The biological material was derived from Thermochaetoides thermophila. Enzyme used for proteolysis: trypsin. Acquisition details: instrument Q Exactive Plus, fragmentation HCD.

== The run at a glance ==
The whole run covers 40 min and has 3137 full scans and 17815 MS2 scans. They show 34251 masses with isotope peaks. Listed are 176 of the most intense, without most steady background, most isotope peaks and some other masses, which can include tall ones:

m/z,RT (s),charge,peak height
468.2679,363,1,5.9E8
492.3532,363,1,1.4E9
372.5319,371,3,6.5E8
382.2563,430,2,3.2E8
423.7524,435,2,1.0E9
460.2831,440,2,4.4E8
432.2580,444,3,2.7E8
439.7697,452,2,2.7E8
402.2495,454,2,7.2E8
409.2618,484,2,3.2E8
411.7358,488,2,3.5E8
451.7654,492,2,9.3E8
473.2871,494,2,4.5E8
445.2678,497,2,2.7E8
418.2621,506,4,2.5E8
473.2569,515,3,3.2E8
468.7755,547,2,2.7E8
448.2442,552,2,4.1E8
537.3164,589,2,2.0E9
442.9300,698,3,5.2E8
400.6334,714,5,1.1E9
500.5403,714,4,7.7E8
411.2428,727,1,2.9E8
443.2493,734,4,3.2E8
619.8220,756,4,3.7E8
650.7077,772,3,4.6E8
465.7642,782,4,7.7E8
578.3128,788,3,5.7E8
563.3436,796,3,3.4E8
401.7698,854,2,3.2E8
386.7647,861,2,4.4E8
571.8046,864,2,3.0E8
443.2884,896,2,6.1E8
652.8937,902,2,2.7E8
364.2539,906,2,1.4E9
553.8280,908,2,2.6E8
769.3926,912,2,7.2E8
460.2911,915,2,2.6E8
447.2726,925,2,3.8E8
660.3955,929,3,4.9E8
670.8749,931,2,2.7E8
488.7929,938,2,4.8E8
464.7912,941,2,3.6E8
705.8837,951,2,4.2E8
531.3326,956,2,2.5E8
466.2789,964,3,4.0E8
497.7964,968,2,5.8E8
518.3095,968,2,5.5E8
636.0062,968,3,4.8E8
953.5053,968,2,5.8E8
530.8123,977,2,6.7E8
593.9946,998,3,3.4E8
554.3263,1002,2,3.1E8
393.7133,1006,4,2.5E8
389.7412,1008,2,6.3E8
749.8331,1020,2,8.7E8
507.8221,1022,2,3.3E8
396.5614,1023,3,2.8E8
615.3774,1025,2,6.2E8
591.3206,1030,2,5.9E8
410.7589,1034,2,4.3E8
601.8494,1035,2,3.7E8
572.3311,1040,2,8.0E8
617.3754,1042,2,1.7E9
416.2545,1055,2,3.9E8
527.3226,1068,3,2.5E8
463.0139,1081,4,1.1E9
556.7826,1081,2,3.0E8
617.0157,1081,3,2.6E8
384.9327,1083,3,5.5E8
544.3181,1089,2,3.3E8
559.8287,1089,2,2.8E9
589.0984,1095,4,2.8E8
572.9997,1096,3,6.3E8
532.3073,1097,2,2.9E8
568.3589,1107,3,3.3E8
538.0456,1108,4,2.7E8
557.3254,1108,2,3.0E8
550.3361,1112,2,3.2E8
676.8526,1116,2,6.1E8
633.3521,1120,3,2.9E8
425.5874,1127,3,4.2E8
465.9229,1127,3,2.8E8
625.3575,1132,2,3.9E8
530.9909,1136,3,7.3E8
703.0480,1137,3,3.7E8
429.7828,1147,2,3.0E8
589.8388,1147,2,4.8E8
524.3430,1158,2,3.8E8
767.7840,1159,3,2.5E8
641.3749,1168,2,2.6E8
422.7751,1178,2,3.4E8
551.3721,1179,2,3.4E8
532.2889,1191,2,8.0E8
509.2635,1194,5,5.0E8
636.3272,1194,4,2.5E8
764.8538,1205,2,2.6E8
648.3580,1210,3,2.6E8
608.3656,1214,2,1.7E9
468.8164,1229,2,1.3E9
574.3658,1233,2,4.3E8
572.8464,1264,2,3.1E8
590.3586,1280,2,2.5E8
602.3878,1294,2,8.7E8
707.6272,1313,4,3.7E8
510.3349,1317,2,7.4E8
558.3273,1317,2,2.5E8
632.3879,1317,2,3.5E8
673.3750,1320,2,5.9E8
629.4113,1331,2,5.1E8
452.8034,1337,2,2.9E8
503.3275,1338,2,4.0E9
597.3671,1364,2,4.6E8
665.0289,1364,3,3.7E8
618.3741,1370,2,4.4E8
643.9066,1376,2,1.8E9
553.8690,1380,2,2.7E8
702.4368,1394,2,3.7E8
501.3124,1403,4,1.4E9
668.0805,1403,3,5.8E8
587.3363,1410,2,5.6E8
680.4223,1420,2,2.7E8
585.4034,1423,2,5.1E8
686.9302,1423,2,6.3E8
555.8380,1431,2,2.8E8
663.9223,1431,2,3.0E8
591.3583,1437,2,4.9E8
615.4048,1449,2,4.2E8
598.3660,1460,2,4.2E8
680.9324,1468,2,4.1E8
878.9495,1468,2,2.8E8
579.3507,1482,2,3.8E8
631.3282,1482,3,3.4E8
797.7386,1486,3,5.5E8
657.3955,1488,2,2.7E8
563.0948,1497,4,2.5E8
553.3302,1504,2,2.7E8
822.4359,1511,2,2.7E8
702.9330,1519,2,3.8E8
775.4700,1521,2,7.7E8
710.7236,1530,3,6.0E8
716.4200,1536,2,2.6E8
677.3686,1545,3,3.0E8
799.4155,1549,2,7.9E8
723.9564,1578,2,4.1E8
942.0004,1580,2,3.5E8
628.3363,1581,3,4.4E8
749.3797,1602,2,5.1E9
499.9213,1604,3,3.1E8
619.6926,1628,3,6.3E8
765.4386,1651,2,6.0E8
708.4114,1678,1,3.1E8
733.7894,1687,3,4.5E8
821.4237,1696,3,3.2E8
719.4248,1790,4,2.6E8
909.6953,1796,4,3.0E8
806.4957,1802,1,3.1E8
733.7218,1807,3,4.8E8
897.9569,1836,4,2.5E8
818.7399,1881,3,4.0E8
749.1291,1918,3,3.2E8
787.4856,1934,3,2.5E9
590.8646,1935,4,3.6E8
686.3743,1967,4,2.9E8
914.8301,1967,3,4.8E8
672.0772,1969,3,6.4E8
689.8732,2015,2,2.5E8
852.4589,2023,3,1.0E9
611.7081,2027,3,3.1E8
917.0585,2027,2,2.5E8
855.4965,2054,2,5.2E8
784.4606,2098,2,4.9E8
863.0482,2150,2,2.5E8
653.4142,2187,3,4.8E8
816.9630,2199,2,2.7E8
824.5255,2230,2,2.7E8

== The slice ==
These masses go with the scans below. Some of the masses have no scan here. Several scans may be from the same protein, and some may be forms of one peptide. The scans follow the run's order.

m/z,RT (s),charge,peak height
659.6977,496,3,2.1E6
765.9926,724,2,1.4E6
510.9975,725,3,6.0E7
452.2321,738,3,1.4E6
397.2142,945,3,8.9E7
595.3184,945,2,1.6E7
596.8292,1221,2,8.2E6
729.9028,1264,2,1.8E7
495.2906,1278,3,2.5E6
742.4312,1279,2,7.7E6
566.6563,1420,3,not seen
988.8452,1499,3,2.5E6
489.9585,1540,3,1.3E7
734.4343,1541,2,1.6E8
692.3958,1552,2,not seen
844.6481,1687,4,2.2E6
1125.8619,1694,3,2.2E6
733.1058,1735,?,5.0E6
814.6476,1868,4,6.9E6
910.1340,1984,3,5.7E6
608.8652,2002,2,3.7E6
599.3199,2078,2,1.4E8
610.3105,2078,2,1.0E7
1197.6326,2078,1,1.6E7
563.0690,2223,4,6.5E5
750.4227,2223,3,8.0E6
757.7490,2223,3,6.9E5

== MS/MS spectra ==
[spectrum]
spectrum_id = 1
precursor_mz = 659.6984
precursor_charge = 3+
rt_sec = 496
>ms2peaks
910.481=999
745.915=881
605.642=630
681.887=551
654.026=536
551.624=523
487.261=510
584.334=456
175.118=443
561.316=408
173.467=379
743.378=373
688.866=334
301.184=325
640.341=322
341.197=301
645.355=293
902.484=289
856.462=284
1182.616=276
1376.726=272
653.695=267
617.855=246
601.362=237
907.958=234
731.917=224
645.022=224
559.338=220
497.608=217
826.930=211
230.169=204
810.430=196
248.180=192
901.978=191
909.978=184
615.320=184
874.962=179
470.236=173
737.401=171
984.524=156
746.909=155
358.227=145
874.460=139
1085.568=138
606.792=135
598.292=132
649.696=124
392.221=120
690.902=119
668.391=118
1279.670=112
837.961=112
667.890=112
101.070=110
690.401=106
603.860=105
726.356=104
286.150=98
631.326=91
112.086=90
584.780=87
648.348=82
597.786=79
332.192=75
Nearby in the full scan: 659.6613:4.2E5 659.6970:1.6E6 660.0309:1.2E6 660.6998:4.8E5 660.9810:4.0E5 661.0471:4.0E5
Suggested sequence: (tmt)-QSRPPPTQLQQPSQR
Certainty: 0.99
Assigned peaks:
| m/z | ion |
|---|---|
| 101.070 | imm. Q |
| 112.086 | imm. R-17 |
| 175.118 | y1 |
| 230.169 | tag ion |
| 286.150 | y2-17 |
| 301.184 | b3^2 |
| 341.197 | b4-17^2 |
| 358.227 | b1 |
| 470.236 | y4-17 |
| 487.261 | y4 |
| 561.316 | b8^2 |
| 584.334 | b3-17 |
| 598.292 | y5-17 |
| 601.362 | b3 |
| 615.320 | y5 |
| 617.855 | b9^2 |
| 640.341 | y11^2 |
| 653.695 | p-18^3 |
| 654.026 | p-17^3 |
| 681.887 | b10^2 |
| 688.866 | y12^2 |
| 726.356 | y6-17 |
| 737.401 | b11-17^2 |
| 743.378 | y6 |
| 745.915 | b11^2 |
| 810.430 | y14^2 |
| 837.961 | b13^2 |
| 856.462 | y7 |
| 984.524 | y8 |
| 1085.568 | y9 |
| 1182.616 | y10 |
| 1279.670 | y11 |
| 1376.726 | y12 |

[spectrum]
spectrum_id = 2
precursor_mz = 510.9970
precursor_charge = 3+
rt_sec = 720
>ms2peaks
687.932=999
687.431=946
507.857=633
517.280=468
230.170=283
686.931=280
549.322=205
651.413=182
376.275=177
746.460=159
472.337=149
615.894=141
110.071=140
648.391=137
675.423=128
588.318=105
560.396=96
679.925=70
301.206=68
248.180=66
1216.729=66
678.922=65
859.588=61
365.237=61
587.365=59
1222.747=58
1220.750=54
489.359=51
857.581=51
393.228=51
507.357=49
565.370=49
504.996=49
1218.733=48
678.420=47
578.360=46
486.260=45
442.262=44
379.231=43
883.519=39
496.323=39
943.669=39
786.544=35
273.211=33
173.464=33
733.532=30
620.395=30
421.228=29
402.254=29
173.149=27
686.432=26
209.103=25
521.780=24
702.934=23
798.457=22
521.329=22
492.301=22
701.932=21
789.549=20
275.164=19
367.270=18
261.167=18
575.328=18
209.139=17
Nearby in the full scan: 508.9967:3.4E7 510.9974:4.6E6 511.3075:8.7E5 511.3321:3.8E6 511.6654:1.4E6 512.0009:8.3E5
Suggested sequence: (tmt)-ATDAPIK(tmt)K(tmt)
Certainty: 0.99
Assigned peaks:
| m/z | ion |
|---|---|
| 230.170 | tag ion |
| 273.211 | a1 |
| 301.206 | b1 |
| 367.270 | y2^2 |
| 376.275 | y1 |
| 402.254 | b2 |
| 472.337 | y4^2 |
| 504.996 | p-18^3 |
| 507.857 | y5^2 |
| 517.280 | b3 |
| 565.370 | y6^2 |
| 578.360 | b7^2 |
| 588.318 | b4 |
| 615.894 | y7^2 |
| 733.532 | y2 |
| 798.457 | b6 |
| 943.669 | y4 |

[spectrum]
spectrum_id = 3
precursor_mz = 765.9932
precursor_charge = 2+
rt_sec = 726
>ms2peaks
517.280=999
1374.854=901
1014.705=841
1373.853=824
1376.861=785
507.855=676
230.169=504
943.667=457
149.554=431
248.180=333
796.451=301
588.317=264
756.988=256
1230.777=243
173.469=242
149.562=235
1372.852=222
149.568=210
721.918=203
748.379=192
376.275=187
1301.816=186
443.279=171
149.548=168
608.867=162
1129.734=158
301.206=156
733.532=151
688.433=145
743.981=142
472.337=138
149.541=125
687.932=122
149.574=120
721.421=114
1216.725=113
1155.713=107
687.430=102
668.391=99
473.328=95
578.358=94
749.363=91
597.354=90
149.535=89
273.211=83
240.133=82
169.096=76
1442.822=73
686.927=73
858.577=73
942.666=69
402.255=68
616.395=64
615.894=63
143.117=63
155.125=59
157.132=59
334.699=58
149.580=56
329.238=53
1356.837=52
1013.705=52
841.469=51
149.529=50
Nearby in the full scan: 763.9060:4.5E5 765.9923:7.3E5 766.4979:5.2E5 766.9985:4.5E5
Same neutral mass as scan 2, in a different charge state and at about the same time. Recurring here: scan 2's b4, b7^2, y1, y2, y4, y4^2, y5^2 and y7^2.
Suggested sequence: (tmt)-ATDAPIK(tmt)K(tmt)
Certainty: 0.99
Assigned peaks:
| m/z | ion |
|---|---|
| 230.169 | tag ion |
| 273.211 | a1 |
| 301.206 | b1 |
| 376.275 | y1 |
| 402.255 | b2 |
| 472.337 | y4^2 |
| 507.855 | y5^2 |
| 517.280 | b3 |
| 578.358 | b7^2 |
| 588.317 | b4 |
| 615.894 | y7^2 |
| 616.395 | y7^2+i |
| 733.532 | y2 |
| 756.988 | p-18^2 |
| 943.667 | y4 |
| 1014.705 | y5 |
| 1129.734 | y6 |
| 1155.713 | b7 |
| 1230.777 | y7 |

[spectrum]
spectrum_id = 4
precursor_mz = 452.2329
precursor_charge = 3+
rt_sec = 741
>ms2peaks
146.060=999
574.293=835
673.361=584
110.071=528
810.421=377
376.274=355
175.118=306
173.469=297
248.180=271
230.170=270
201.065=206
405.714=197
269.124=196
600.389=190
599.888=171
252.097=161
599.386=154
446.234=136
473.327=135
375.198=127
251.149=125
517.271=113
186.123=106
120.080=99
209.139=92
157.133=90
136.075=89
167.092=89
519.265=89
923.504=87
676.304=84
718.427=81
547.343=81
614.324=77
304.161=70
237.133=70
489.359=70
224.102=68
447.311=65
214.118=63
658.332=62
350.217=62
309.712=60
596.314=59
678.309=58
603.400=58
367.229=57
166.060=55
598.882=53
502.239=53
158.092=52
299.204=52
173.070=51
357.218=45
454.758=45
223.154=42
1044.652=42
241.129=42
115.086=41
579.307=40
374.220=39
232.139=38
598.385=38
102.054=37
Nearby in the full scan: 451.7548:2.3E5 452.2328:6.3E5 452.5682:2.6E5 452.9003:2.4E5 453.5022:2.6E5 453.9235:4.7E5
Suggested sequence: unknown

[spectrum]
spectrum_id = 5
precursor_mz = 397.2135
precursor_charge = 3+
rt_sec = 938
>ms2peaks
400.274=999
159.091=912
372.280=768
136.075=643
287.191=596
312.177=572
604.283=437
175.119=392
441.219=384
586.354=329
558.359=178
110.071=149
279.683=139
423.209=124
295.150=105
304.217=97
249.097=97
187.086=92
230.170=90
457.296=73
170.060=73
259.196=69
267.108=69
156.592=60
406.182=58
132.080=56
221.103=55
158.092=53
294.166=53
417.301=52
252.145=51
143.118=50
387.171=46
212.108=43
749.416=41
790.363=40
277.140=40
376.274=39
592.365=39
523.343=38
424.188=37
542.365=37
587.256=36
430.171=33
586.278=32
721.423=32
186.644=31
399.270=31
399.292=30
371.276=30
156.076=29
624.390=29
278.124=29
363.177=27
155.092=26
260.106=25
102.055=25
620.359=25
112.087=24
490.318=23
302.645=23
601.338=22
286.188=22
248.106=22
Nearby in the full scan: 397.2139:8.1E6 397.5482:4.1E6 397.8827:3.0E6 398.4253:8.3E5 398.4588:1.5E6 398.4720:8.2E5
Suggested sequence: (tmt)-GIWYEHR
Certainty: 0.99
Assigned peaks:
| m/z | ion |
|---|---|
| 102.055 | imm. E |
| 110.071 | imm. H |
| 112.087 | imm. R-17 |
| 136.075 | imm. Y |
| 156.592 | y2^2 |
| 158.092 | y1-17 |
| 159.091 | imm. W |
| 175.119 | y1 |
| 212.108 | y3-18^2 |
| 230.170 | tag ion |
| 249.097 | int EH-18 |
| 259.196 | a1 |
| 267.108 | int EH |
| 287.191 | b1 |
| 294.166 | y2-18 |
| 295.150 | y2-17 |
| 302.645 | y4^2 |
| 312.177 | y2 |
| 372.280 | a2 |
| 387.171 | y5-17^2 |
| 400.274 | b2 |
| 423.209 | y3-18 |
| 430.171 | int YEH |
| 441.219 | y3 |
| 558.359 | a3 |
| 586.278 | y4-18 |
| 586.354 | b3 |
| 587.256 | y4-17 |
| 604.283 | y4 |
| 721.423 | a4 |
| 749.416 | b4 |
| 790.363 | y5 |

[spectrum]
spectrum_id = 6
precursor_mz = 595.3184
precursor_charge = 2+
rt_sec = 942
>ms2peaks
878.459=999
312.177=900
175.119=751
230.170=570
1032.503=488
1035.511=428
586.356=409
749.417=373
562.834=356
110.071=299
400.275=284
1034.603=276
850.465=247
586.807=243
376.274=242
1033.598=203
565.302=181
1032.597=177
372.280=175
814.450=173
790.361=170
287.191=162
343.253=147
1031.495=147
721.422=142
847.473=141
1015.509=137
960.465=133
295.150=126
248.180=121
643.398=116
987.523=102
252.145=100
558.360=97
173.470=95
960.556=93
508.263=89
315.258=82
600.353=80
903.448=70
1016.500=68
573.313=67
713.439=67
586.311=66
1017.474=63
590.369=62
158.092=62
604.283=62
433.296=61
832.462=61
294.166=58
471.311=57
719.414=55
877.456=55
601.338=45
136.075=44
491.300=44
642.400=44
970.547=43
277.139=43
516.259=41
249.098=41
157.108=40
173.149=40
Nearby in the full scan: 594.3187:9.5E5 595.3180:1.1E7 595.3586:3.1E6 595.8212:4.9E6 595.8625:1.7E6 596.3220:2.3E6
The same neutral mass as scan 5, at another charge and at about the same time. Shared peaks include that scan's b1, b2, b3, b4, y1, y2, y4 and y5.
Suggested sequence: (tmt)-GIWYEHR
Certainty: 0.99
Assigned peaks:
| m/z | ion |
|---|---|
| 110.071 | imm. H |
| 136.075 | imm. Y |
| 157.108 | y1-18 |
| 158.092 | y1-17 |
| 175.119 | y1 |
| 230.170 | tag ion |
| 287.191 | b1 |
| 294.166 | y2-18 |
| 295.150 | y2-17 |
| 312.177 | y2 |
| 372.280 | a2 |
| 400.275 | b2 |
| 508.263 | b6^2 |
| 558.360 | a3 |
| 586.311 | p-18^2 |
| 586.356 | b3 |
| 586.807 | p-17^2 |
| 604.283 | y4 |
| 721.422 | a4 |
| 749.417 | b4 |
| 790.361 | y5 |
| 850.465 | a5 |
| 878.459 | b5 |
| 903.448 | y6 |
| 987.523 | a6 |
| 1015.509 | b6 |

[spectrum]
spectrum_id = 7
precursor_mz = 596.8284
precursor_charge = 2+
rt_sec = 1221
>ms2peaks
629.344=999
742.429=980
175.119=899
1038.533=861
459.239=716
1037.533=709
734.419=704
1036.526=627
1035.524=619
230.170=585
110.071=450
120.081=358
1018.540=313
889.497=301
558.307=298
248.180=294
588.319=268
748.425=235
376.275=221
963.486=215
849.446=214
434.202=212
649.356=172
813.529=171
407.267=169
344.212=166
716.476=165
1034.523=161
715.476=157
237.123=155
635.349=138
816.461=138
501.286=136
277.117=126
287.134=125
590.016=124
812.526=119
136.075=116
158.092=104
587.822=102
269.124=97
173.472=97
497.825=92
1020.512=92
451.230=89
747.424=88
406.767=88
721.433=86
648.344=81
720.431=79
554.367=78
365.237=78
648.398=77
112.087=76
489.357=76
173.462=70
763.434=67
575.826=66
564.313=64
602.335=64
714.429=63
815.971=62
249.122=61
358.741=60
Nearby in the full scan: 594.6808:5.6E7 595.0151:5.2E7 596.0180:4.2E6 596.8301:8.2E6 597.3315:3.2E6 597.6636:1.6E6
Suggested sequence: (tmt)-NDVAIFER
Certainty: 0.99
Assigned peaks:
| m/z | ion |
|---|---|
| 112.087 | imm. R-17 |
| 120.081 | imm. F |
| 158.092 | y1-17 |
| 175.119 | y1 |
| 230.170 | tag ion |
| 249.122 | int FE-28 |
| 277.117 | int FE |
| 287.134 | y2-17 |
| 344.212 | b1 |
| 434.202 | y3-17 |
| 451.230 | y3 |
| 459.239 | b2 |
| 558.307 | b3 |
| 564.313 | y4 |
| 587.822 | p-18^2 |
| 588.319 | p-17^2 |
| 629.344 | b4 |
| 635.349 | y5 |
| 714.429 | a5 |
| 734.419 | y6 |
| 742.429 | b5 |
| 849.446 | y7 |
| 889.497 | b6 |
| 1018.540 | b7 |

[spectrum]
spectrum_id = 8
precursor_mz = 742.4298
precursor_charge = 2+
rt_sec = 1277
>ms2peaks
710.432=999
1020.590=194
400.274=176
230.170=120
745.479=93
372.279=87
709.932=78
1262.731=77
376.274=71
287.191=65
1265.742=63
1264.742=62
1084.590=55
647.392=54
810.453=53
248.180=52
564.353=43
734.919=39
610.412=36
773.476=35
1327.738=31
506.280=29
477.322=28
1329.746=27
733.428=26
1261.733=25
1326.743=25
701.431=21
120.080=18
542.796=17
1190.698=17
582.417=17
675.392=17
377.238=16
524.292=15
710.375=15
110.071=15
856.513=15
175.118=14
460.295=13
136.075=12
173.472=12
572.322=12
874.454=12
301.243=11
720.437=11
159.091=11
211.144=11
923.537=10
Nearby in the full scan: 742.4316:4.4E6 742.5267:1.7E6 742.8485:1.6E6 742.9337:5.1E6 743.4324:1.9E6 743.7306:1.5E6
Suggested sequence: (tmt)-GLPLYM(ox)STK(tmt)
Certainty: 0.99
Assigned peaks:
| m/z | ion |
|---|---|
| 136.075 | imm. Y |
| 230.170 | tag ion |
| 287.191 | b1 |
| 372.279 | a2 |
| 376.274 | y1 |
| 400.274 | b2 |
| 460.295 | y2-17 |
| 477.322 | y2 |
| 542.796 | y7^2 |
| 564.353 | y3 |
| 582.417 | a4 |
| 610.412 | b4 |
| 647.392 | y4-64 |
| 710.432 | p-64^2 |
| 733.428 | p-18^2 |
| 745.479 | a5 |
| 773.476 | b5 |
| 810.453 | y5-64 |
| 856.513 | b6-64 |
| 874.454 | y5 |
| 923.537 | y6-64 |
| 1020.590 | y7-64 |
| 1084.590 | y7 |

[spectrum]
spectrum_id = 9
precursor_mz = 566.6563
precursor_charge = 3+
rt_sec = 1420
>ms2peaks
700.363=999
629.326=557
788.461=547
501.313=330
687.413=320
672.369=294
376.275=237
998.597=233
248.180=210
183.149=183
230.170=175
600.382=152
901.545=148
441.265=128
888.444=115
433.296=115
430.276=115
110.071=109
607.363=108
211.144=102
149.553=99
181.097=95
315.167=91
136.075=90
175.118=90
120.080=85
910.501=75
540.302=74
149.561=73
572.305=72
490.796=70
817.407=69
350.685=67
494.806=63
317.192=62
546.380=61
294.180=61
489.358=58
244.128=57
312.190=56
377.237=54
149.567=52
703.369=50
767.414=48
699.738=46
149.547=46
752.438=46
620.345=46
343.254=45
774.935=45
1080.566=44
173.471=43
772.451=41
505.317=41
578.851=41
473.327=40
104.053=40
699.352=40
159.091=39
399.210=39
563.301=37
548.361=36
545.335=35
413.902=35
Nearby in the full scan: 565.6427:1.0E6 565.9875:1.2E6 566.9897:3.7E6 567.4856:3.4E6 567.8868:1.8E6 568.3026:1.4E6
Suggested sequence: (tmt)-GPGMGAPLTSVAIAAR
Certainty: 0.99
Assigned peaks:
| m/z | ion |
|---|---|
| 104.053 | imm. M |
| 175.118 | y1 |
| 183.149 | int PL-28 |
| 211.144 | int PL |
| 230.170 | tag ion |
| 294.180 | int PLT-18 |
| 312.190 | int PLT |
| 317.192 | y3 |
| 430.276 | y4 |
| 441.265 | b3 |
| 490.796 | y10-18^2 |
| 501.313 | y5 |
| 572.305 | b4 |
| 600.382 | y6 |
| 620.345 | y13-18^2 |
| 629.326 | b5 |
| 672.369 | a6 |
| 687.413 | y7 |
| 700.363 | b6 |
| 788.461 | y8 |
| 901.545 | y9 |
| 910.501 | b8 |
| 998.597 | y10 |
| 1080.566 | b10-18 |

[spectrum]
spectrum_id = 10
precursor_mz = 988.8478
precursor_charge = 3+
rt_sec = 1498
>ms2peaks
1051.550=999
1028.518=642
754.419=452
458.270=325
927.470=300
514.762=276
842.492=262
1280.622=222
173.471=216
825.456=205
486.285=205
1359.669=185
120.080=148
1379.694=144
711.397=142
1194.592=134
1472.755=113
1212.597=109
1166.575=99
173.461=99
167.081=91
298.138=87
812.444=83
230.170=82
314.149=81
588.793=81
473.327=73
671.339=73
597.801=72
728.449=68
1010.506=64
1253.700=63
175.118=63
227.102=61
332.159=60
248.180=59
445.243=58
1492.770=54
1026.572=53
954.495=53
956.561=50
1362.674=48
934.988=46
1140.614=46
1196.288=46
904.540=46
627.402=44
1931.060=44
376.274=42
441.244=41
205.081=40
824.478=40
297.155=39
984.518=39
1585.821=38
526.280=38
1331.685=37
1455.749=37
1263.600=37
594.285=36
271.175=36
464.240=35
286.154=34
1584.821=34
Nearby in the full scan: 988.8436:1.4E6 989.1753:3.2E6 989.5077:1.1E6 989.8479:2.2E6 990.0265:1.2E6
Suggested sequence: (tmt)-QQPQTDTPSFIIVNDPEAPAQPSVR
Certainty: 0.99
Assigned peaks:
| m/z | ion |
|---|---|
| 120.080 | imm. F |
| 175.118 | y1 |
| 227.102 | int PE |
| 230.170 | tag ion |
| 297.155 | int PAQ |
| 298.138 | int PEA |
| 314.149 | int PSF-18 |
| 332.159 | int PSF |
| 441.244 | y4-17 |
| 445.243 | int PSFI |
| 458.270 | y4 |
| 486.285 | b2 |
| 526.280 | y10^2 |
| 594.285 | int PEAPAQ |
| 711.397 | b4 |
| 754.419 | y7 |
| 812.444 | b5 |
| 825.456 | y8 |
| 927.470 | b6 |
| 954.495 | y9 |
| 1010.506 | b7-18 |
| 1028.518 | b7 |
| 1051.550 | y10 |
| 1166.575 | y11 |
| 1194.592 | b9-18 |
| 1212.597 | b9 |
| 1263.600 | y12-17 |
| 1280.622 | y12 |
| 1359.669 | b10 |
| 1379.694 | y13 |
| 1472.755 | b11 |
| 1492.770 | y14 |

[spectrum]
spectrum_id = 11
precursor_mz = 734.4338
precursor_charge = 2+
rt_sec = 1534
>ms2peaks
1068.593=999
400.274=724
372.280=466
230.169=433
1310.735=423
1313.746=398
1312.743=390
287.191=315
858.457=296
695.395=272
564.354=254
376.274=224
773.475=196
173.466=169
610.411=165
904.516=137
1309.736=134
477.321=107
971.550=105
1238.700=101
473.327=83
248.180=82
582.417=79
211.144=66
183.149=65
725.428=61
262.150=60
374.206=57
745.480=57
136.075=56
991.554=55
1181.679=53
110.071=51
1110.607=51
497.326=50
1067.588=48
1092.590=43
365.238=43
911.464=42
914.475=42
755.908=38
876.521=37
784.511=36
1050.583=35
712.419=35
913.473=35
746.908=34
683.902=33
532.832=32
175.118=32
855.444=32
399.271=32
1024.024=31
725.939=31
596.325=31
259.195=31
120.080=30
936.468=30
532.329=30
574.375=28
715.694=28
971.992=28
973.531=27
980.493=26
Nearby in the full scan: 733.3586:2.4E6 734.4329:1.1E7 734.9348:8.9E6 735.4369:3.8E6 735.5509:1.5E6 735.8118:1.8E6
Against scan 8, the neutral mass is about 15.99 Da lighter. Recurring here: that scan's b1, b2, b4, b5, y1, y2 and y3. Shifted by that mass: that scan's y5 to 858.457, y7 to 1068.593.
Suggested sequence: (tmt)-GLPLYMSTK(tmt)
Certainty: 0.99
Assigned peaks:
| m/z | ion |
|---|---|
| 136.075 | imm. Y |
| 183.149 | int LP-28 |
| 211.144 | int LP |
| 230.169 | tag ion |
| 259.195 | a1 |
| 287.191 | b1 |
| 372.280 | a2 |
| 374.206 | int PLY |
| 376.274 | y1 |
| 400.274 | b2 |
| 477.321 | y2 |
| 497.326 | b3 |
| 564.354 | y3 |
| 582.417 | a4 |
| 610.411 | b4 |
| 695.395 | y4 |
| 725.428 | p-18^2 |
| 745.480 | a5 |
| 773.475 | b5 |
| 858.457 | y5 |
| 876.521 | a6 |
| 904.516 | b6 |
| 973.531 | b7-18 |
| 991.554 | b7 |
| 1050.583 | y7-18 |
| 1068.593 | y7 |
| 1092.590 | b8 |
| 1181.679 | y8 |

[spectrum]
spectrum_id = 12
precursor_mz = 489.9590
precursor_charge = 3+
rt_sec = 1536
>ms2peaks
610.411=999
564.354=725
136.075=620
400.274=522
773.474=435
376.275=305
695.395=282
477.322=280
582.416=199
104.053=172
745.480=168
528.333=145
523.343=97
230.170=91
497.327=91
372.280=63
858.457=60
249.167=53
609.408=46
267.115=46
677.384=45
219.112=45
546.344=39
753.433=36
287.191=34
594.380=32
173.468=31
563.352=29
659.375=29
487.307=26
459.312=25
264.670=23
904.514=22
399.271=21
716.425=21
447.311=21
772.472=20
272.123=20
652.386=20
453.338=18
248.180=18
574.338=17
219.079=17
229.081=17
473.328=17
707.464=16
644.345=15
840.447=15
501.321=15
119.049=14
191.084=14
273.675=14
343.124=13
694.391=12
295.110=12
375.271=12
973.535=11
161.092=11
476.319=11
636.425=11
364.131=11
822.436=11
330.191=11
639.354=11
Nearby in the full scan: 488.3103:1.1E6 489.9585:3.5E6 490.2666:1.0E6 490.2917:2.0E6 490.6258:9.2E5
The same neutral mass as scan 11, at another charge and at about the same time. The peaks in common include scan 11's b4, b5, b6, y1, y2, y3, y4 and y5.
Suggested sequence: (tmt)-GLPLYMSTK(tmt)
Certainty: 0.99
Assigned peaks:
| m/z | ion |
|---|---|
| 104.053 | imm. M |
| 136.075 | imm. Y |
| 191.084 | int MS-28 |
| 219.079 | int MS |
| 230.170 | tag ion |
| 267.115 | int YM-28 |
| 273.675 | y3-18^2 |
| 287.191 | b1 |
| 295.110 | int YM |
| 372.280 | a2 |
| 376.275 | y1 |
| 400.274 | b2 |
| 459.312 | y2-18 |
| 477.322 | y2 |
| 497.327 | b3 |
| 546.344 | y3-18 |
| 564.354 | y3 |
| 582.416 | a4 |
| 610.411 | b4 |
| 677.384 | y4-18 |
| 695.395 | y4 |
| 745.480 | a5 |
| 773.474 | b5 |
| 840.447 | y5-18 |
| 858.457 | y5 |
| 904.514 | b6 |
| 973.535 | b7-18 |

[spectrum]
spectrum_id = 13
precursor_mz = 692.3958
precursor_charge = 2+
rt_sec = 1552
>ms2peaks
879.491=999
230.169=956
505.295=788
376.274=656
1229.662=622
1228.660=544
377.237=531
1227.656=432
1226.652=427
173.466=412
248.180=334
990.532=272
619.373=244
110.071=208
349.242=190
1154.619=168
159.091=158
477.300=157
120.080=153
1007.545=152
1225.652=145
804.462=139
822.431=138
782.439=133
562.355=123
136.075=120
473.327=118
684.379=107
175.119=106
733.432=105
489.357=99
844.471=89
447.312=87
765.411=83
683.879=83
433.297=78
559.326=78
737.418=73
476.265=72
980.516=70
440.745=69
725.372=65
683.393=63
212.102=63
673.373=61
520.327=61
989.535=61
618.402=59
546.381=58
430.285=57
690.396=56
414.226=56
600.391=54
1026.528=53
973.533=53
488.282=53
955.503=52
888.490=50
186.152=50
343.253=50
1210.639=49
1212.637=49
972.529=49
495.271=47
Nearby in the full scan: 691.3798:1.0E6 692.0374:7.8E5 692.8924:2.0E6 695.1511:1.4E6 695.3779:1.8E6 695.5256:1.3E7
Suggested sequence: (tmt)-FQPYGWK(tmt)
Certainty: 0.99
Assigned peaks:
| m/z | ion |
|---|---|
| 120.080 | imm. F |
| 136.075 | imm. Y |
| 159.091 | imm. W |
| 230.169 | tag ion |
| 349.242 | a1 |
| 376.274 | y1 |
| 377.237 | b1 |
| 477.300 | a2 |
| 505.295 | b2 |
| 562.355 | y2 |
| 619.373 | y3 |
| 683.393 | p-18^2 |
| 683.879 | p-17^2 |
| 684.379 | p-17^2+i |
| 737.418 | a4 |
| 765.411 | b4 |
| 782.439 | y4 |
| 822.431 | b5 |
| 879.491 | y5 |
| 1007.545 | y6 |

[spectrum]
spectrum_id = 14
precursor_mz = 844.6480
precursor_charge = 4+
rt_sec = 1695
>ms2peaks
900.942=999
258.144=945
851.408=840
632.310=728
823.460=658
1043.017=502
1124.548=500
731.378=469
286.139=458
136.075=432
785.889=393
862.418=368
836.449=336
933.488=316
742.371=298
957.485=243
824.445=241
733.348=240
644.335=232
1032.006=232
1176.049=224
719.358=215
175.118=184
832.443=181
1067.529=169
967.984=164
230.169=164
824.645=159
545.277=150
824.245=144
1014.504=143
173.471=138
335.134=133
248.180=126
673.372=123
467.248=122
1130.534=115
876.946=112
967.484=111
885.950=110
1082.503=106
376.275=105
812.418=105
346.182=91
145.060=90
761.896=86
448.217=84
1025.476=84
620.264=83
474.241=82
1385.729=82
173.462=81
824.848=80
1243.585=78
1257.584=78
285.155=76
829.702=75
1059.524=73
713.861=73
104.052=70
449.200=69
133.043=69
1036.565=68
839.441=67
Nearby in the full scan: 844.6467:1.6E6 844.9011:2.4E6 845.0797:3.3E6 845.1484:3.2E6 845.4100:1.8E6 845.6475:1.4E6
Suggested sequence: (tmt)-ITC(cam)DLTPQQVHTFYEAC(cam)GYMVSAQGNR
Certainty: 0.99
Assigned peaks:
| m/z | ion |
|---|---|
| 104.052 | imm. M |
| 133.043 | imm. C(cam) |
| 136.075 | imm. Y |
| 175.118 | y1 |
| 230.169 | tag ion |
| 258.144 | int VSA |
| 346.182 | y3 |
| 474.241 | y4 |
| 545.277 | y5 |
| 632.310 | y6 |
| 719.358 | b4 |
| 731.378 | y7 |
| 761.896 | b11^2 |
| 812.418 | b12^2 |
| 832.443 | b5 |
| 862.418 | y8 |
| 876.946 | b13-18^2 |
| 885.950 | b13^2 |
| 933.488 | b6 |
| 967.484 | b14^2 |
| 967.984 | b14^2+i |
| 1025.476 | y9 |
| 1032.006 | b15^2 |
| 1067.529 | b16^2 |
| 1082.503 | y10 |
| 1176.049 | b18^2 |
| 1257.584 | b19^2 |
| 1385.729 | b10 |

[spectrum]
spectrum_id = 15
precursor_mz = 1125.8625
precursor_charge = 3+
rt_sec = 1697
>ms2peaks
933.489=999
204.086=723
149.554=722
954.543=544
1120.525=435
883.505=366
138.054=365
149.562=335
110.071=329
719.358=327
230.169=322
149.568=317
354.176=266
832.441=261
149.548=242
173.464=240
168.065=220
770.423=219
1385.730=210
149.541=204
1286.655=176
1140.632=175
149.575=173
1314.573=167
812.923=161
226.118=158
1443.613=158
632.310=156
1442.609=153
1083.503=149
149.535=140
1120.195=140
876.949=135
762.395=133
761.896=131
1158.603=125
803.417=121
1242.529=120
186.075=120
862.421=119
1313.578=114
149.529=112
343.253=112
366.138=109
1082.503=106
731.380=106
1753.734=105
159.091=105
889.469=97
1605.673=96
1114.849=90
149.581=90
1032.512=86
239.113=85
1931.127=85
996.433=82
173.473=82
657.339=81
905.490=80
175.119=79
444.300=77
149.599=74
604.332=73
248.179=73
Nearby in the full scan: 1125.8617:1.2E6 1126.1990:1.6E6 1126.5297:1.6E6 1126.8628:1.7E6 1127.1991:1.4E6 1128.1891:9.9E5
The same neutral mass as scan 14, in a different charge state and at about the same time. Shared peaks include that scan's b6, b10, b11^2, y1, y6, y7, y8 and y10.
Suggested sequence: (tmt)-ITC(cam)DLTPQQVHTFYEAC(cam)GYMVSAQGNR
Certainty: 0.99
Assigned peaks:
| m/z | ion |
|---|---|
| 110.071 | imm. H |
| 175.119 | y1 |
| 230.169 | tag ion |
| 343.253 | b1 |
| 354.176 | int PQQ |
| 444.300 | b2 |
| 604.332 | b3 |
| 632.310 | y6 |
| 719.358 | b4 |
| 731.380 | y7 |
| 761.896 | b11^2 |
| 762.395 | b11^2+i |
| 803.417 | b12-18^2 |
| 832.441 | b5 |
| 862.421 | y8 |
| 876.949 | b13-18^2 |
| 905.490 | a6 |
| 933.489 | b6 |
| 1082.503 | y10 |
| 1120.195 | p-17^3 |
| 1120.525 | p-17^3+i |
| 1158.603 | b8 |
| 1242.529 | y11 |
| 1286.655 | b9 |
| 1313.578 | y12 |
| 1314.573 | y12+i |
| 1385.730 | b10 |
| 1442.609 | y13 |
| 1443.613 | y13+i |
| 1605.673 | y14 |

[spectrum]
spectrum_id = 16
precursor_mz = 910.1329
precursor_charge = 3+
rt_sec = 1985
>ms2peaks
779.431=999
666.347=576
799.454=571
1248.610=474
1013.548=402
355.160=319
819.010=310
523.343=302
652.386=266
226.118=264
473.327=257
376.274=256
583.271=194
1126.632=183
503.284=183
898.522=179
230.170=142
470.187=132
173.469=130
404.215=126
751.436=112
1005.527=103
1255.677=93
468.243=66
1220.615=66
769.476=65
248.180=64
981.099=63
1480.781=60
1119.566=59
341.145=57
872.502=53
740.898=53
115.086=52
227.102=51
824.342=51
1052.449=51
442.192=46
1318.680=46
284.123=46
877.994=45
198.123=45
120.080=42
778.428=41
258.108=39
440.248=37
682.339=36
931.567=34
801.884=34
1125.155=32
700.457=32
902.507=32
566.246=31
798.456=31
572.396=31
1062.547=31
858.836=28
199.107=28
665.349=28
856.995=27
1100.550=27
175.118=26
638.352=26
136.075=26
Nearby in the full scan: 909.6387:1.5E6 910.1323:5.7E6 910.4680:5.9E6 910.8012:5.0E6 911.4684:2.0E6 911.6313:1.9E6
Suggested sequence: (tmt)-M(cam)VYVPEGGEPQEIDVFEFK(tmt)
Certainty: 0.75
Assigned peaks:
| m/z | ion |
|---|---|
| 120.080 | imm. F |
| 136.075 | imm. Y |
| 198.123 | int PQ-28 |
| 199.107 | int PE-28 |
| 226.118 | int PQ |
| 227.102 | int PE |
| 230.170 | tag ion |
| 258.108 | int QE |
| 284.123 | int PEG |
| 341.145 | int PEGG |
| 355.160 | int EPQ |
| 376.274 | y1 |
| 468.243 | int PQEI |
| 470.187 | int PEGGE |
| 523.343 | y2 |
| 583.271 | int PQEID |
| 652.386 | y3 |
| 682.339 | int PQEIDV |
| 740.898 | y10^2 |
| 751.436 | a4 |
| 779.431 | b4 |
| 799.454 | y4 |
| 898.522 | y5 |
| 1005.527 | b6 |
| 1013.548 | y6 |
| 1062.547 | b7 |
| 1119.566 | b8 |
| 1126.632 | y7 |
| 1220.615 | a9 |
| 1248.610 | b9 |
| 1255.677 | y8 |
| 1480.781 | y10 |

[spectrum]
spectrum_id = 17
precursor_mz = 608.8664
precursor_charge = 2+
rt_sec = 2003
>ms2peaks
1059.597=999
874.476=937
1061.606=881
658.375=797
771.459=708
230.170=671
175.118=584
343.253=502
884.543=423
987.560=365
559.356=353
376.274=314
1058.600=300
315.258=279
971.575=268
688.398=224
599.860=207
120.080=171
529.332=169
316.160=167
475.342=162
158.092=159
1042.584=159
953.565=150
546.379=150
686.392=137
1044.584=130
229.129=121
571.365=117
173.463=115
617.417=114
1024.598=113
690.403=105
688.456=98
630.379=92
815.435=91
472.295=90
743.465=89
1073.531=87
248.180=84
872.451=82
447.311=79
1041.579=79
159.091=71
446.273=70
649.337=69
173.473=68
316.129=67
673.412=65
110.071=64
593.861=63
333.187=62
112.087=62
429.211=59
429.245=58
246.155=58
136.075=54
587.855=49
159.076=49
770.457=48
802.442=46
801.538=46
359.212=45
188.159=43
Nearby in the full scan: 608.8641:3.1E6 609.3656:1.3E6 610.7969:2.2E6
Suggested sequence: (tmt)-LWEILSAR
Certainty: 0.99
Assigned peaks:
| m/z | ion |
|---|---|
| 112.087 | imm. R-17 |
| 158.092 | y1-17 |
| 159.076 | int SA |
| 159.091 | imm. W |
| 175.118 | y1 |
| 229.129 | y2-17 |
| 230.170 | tag ion |
| 246.155 | y2 |
| 315.258 | a1 |
| 316.129 | int WE |
| 316.160 | y3-17 |
| 333.187 | y3 |
| 343.253 | b1 |
| 429.211 | int WEI |
| 429.245 | y4-17 |
| 446.273 | y4 |
| 529.332 | b2 |
| 559.356 | y5 |
| 599.860 | p-18^2 |
| 630.379 | a3 |
| 658.375 | b3 |
| 688.398 | y6 |
| 743.465 | a4 |
| 771.459 | b4 |
| 874.476 | y7 |
| 884.543 | b5 |
| 953.565 | b6-18 |
| 971.575 | b6 |
| 1024.598 | b7-18 |
Looks chimeric with: (tmt)-ELVDEGSNIESQVLAAAVK(tmt)/4 at m/z 608.34, with y1 376.274, b2 472.295, y2 475.342, y3 546.379, b3 571.365, y4 617.417, b4 686.392, y5 688.456, y6 801.538, b5 815.435, b6 872.451, b8 1073.531

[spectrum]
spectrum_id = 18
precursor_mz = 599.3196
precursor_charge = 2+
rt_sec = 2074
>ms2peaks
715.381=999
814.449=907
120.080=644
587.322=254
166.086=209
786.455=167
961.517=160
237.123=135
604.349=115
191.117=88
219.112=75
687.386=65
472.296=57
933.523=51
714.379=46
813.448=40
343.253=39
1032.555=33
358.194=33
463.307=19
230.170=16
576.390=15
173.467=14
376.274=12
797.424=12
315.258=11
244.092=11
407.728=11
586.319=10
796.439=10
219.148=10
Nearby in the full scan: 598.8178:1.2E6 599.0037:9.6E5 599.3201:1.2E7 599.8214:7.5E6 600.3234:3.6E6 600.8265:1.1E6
Suggested sequence: (tmt)-LEDQVFAF
Certainty: 0.99
Assigned peaks:
| m/z | ion |
|---|---|
| 120.080 | imm. F |
| 166.086 | y1 |
| 219.112 | y2-18 |
| 230.170 | tag ion |
| 237.123 | y2 |
| 244.092 | int DQ |
| 315.258 | a1 |
| 343.253 | b1 |
| 472.296 | b2 |
| 587.322 | b3 |
| 687.386 | a4 |
| 715.381 | b4 |
| 786.455 | a5 |
| 796.439 | b5-18 |
| 797.424 | b5-17 |
| 814.449 | b5 |
| 933.523 | a6 |
| 961.517 | b6 |
| 1032.555 | b7 |

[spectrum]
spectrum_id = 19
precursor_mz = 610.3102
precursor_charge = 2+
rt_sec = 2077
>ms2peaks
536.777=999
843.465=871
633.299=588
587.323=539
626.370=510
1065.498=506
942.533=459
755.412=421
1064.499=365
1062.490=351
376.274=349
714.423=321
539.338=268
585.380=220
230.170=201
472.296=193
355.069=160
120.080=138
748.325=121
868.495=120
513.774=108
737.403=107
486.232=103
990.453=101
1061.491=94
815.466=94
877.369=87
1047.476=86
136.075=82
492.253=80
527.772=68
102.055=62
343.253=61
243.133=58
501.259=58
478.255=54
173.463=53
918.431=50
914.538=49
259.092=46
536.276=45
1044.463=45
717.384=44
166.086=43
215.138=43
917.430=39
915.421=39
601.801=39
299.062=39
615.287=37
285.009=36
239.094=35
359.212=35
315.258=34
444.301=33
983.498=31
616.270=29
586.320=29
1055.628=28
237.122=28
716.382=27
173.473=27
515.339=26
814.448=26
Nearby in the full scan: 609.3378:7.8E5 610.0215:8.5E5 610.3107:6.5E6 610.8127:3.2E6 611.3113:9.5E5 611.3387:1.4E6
Suggested sequence: none found

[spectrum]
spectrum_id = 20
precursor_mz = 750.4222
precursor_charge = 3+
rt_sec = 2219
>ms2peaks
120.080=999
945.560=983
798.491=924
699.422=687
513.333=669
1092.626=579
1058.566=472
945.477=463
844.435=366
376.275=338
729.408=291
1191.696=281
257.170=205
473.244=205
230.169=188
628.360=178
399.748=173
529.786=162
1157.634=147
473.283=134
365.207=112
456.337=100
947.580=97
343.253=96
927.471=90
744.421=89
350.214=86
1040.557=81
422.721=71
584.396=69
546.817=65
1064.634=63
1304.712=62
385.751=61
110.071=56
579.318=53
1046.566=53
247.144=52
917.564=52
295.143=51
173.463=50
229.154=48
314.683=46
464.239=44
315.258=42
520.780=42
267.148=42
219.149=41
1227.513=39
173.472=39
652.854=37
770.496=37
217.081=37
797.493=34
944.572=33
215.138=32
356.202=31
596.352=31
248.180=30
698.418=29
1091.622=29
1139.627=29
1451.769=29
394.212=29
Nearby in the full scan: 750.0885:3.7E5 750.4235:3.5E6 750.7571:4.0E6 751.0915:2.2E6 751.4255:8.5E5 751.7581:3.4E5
Suggested sequence: (tmt)-ILQDVFFVLTDTDHK(tmt)
Certainty: 0.99
Assigned peaks:
| m/z | ion |
|---|---|
| 110.071 | imm. H |
| 120.080 | imm. F |
| 215.138 | int LT |
| 217.081 | int TD |
| 219.149 | int VF-28 |
| 230.169 | tag ion |
| 247.144 | int VF |
| 257.170 | y2^2 |
| 267.148 | int FF-28 |
| 295.143 | int FF |
| 314.683 | y3^2 |
| 315.258 | a1 |
| 343.253 | b1 |
| 356.202 | y4-18^2 |
| 365.207 | y4^2 |
| 376.275 | y1 |
| 394.212 | int VFF |
| 422.721 | y5^2 |
| 456.337 | b2 |
| 464.239 | y6-18^2 |
| 473.244 | y6^2 |
| 513.333 | y2 |
| 520.780 | y7-18^2 |
| 529.786 | y7^2 |
| 579.318 | y8^2 |
| 584.396 | b3 |
| 628.360 | y3 |
| 652.854 | y9^2 |
| 699.422 | b4 |
| 729.408 | y4 |
| 744.421 | p-18^3 |
| 770.496 | a5 |
| 798.491 | b5 |
| 844.435 | y5 |
| 917.564 | a6 |
| 927.471 | y6-18 |
| 945.477 | y6 |
| 945.560 | b6 |
| 1040.557 | y7-18 |
| 1058.566 | y7 |
| 1064.634 | a7 |
| 1092.626 | b7 |
| 1139.627 | y8-18 |
| 1157.634 | y8 |
| 1191.696 | b8 |
| 1304.712 | y9 |
| 1451.769 | y10 |

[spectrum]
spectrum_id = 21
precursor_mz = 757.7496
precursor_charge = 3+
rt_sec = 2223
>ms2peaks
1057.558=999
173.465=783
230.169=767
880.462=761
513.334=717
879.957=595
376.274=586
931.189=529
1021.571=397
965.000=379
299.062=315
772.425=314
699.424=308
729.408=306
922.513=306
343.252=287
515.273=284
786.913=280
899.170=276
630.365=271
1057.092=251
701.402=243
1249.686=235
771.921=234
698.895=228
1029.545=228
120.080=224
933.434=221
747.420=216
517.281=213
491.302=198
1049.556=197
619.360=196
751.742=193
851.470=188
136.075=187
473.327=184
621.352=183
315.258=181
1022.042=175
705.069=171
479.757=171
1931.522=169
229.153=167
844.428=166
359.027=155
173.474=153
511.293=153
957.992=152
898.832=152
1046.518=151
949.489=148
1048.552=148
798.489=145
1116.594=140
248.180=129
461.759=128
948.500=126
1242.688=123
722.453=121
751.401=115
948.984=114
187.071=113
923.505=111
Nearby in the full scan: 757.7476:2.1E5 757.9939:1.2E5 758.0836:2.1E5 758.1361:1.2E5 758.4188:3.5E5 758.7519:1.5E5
Relative to scan 20, this peptide measures about 21.98 Da heavier. Recurring here: scan 20's b1, b4, b5, y1, y2 and y4.
Suggested sequence: (tmt)-ILQDVFFVLTDTDHK(tmt) and a sodium ion in place of a proton (+21.982 Da), position not fixed by the fragments
Certainty: 0.90
Assigned peaks:
| m/z | ion |
|---|---|
| 120.080 | imm. F |
| 230.169 | tag ion |
| 315.258 | a1 |
| 343.252 | b1 |
| 376.274 | y1 |
| 513.334 | y2 |
| 699.424 | b4 |
| 729.408 | y4 |
| 751.742 | p-18^3 |
| 786.913 | y11^2 |
| 798.489 | b5 |
| 844.428 | y12^2 |
| 965.000 | y14^2 |

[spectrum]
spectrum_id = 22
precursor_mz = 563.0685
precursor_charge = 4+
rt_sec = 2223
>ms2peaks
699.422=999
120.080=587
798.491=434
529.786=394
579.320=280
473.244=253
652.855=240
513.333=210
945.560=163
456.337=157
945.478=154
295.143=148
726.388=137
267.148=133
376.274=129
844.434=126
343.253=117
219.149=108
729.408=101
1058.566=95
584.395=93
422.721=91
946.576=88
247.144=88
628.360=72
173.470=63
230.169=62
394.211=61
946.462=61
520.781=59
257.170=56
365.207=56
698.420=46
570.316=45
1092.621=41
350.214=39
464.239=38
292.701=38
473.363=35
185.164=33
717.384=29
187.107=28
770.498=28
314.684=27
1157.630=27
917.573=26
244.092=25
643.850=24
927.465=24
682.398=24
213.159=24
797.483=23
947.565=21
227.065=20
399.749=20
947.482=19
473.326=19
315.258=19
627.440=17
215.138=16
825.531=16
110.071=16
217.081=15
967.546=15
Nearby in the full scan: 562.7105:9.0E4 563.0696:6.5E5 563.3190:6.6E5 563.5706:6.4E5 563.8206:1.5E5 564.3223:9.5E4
The same neutral mass as scan 20, in a different charge state and at about the same time. Recurring here: that scan's y5^2, y6, y6^2, y7, y7^2, y8, y8^2 and y9^2.
Suggested sequence: (tmt)-ILQDVFFVLTDTDHK(tmt)
Certainty: 0.99
Assigned peaks:
| m/z | ion |
|---|---|
| 110.071 | imm. H |
| 120.080 | imm. F |
| 185.164 | int VL-28 |
| 213.159 | int VL |
| 215.138 | int LT |
| 217.081 | int TD |
| 219.149 | int VF-28 |
| 230.169 | tag ion |
| 244.092 | int QD |
| 247.144 | int VF |
| 257.170 | y2^2 |
| 267.148 | int FF-28 |
| 295.143 | int FF |
| 314.684 | y3^2 |
| 315.258 | a1 |
| 343.253 | b1 |
| 365.207 | y4^2 |
| 376.274 | y1 |
| 394.211 | int VFF |
| 422.721 | y5^2 |
| 456.337 | b2 |
| 464.239 | y6-18^2 |
| 473.244 | y6^2 |
| 513.333 | y2 |
| 520.781 | y7-18^2 |
| 529.786 | y7^2 |
| 570.316 | y8-18^2 |
| 579.320 | y8^2 |
| 584.395 | b3 |
| 628.360 | y3 |
| 643.850 | y9-18^2 |
| 652.855 | y9^2 |
| 682.398 | b4-17 |
| 699.422 | b4 |
| 717.384 | y10-18^2 |
| 726.388 | y10^2 |
| 729.408 | y4 |
| 770.498 | a5 |
| 798.491 | b5 |
| 844.434 | y5 |
| 927.465 | y6-18 |
| 945.478 | y6 |
| 945.560 | b6 |
| 1058.566 | y7 |
| 1092.621 | b7 |
| 1157.630 | y8 |

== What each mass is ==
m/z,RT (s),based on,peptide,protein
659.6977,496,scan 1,(tmt)-QSRPPPTQLQQPSQR,Uncharacterized protein (G0S0W9)
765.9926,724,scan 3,(tmt)-ATDAPIK(tmt)K(tmt),Isocitrate dehydrogenase [NADP] (G0S9K2)
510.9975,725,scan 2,(tmt)-ATDAPIK(tmt)K(tmt),Isocitrate dehydrogenase [NADP] (G0S9K2)
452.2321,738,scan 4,unassigned,-
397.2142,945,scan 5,(tmt)-GIWYEHR,Isocitrate dehydrogenase [NADP] (G0S9K2)
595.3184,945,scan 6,(tmt)-GIWYEHR,Isocitrate dehydrogenase [NADP] (G0S9K2)
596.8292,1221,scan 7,(tmt)-NDVAIFER,Uncharacterized protein (G0S0W9)
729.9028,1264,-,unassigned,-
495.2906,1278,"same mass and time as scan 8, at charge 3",(tmt)-GLPLYM(ox)STK(tmt),Isocitrate dehydrogenase [NADP] (G0S9K2)
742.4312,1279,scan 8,(tmt)-GLPLYM(ox)STK(tmt),Isocitrate dehydrogenase [NADP] (G0S9K2)
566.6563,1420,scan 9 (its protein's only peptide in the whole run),(tmt)-GPGMGAPLTSVAIAAR,N(6)-L-threonylcarbamoyladenine synthase (G0SGV8) (rests on one peptide)
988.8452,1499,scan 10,(tmt)-QQPQTDTPSFIIVNDPEAPAQPSVR,Uncharacterized protein (G0S0W9)
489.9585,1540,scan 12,(tmt)-GLPLYMSTK(tmt),Isocitrate dehydrogenase [NADP] (G0S9K2)
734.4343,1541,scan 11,(tmt)-GLPLYMSTK(tmt),Isocitrate dehydrogenase [NADP] (G0S9K2)
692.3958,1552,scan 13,(tmt)-FQPYGWK(tmt),Uncharacterized protein (G0S0W9)
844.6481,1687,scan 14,(tmt)-ITC(cam)DLTPQQVHTFYEAC(cam)GYMVSAQGNR,Exportin-1 C-terminal domain-containing protein (G0RZB7)
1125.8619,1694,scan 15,(tmt)-ITC(cam)DLTPQQVHTFYEAC(cam)GYMVSAQGNR,Exportin-1 C-terminal domain-containing protein (G0RZB7)
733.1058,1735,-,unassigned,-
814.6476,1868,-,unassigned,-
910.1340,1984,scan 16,(tmt)-M(cam)VYVPEGGEPQEIDVFEFK(tmt) (uncertain),"Isocitrate dehydrogenase [NADP] (G0S9K2), if the peptide is right"
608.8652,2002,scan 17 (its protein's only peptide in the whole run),(tmt)-LWEILSAR,Uncharacterized protein (G0SF17) (rests on one peptide)
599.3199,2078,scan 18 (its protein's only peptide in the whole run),(tmt)-LEDQVFAF,NADH-cytochrome b5 reductase (G0S4G1) (rests on one peptide)
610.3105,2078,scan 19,unassigned,-
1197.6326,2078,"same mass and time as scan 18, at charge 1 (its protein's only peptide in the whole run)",(tmt)-LEDQVFAF,NADH-cytochrome b5 reductase (G0S4G1) (rests on one peptide)
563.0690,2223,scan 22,(tmt)-ILQDVFFVLTDTDHK(tmt),Exportin-1 C-terminal domain-containing protein (G0RZB7)
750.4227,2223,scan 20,(tmt)-ILQDVFFVLTDTDHK(tmt),Exportin-1 C-terminal domain-containing protein (G0RZB7)
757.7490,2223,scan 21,(tmt)-ILQDVFFVLTDTDHK(tmt) + a sodium ion in place of a proton (+21.982 Da) (site open),Exportin-1 C-terminal domain-containing protein (G0RZB7)

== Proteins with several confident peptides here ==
- Scans 1, 7, 10 and 13: 4 peptides of Uncharacterized protein (CTHT_0011520, G0S0W9, Chaetomium thermophilum). These scans cover residues 305-311, 1747-1786 and 1916-1923 of its 1990 residues.
- Scans 2, 3, 5, 6, 8, 11 and 12: 3 peptides of Isocitrate dehydrogenase [NADP] (CTHT_0046180, G0S9K2, Chaetomium thermophilum). These scans cover residues 65-72, 272-280 and 311-317 of its 482 residues. Scan 16 may belong here too.
- Scans 14, 15, 20, 21 and 22: 2 peptides of Exportin-1 C-terminal domain-containing protein (CTHT_0002400, G0RZB7, Chaetomium thermophilum). These scans cover residues 584-610 and 887-901 of its 1043 residues.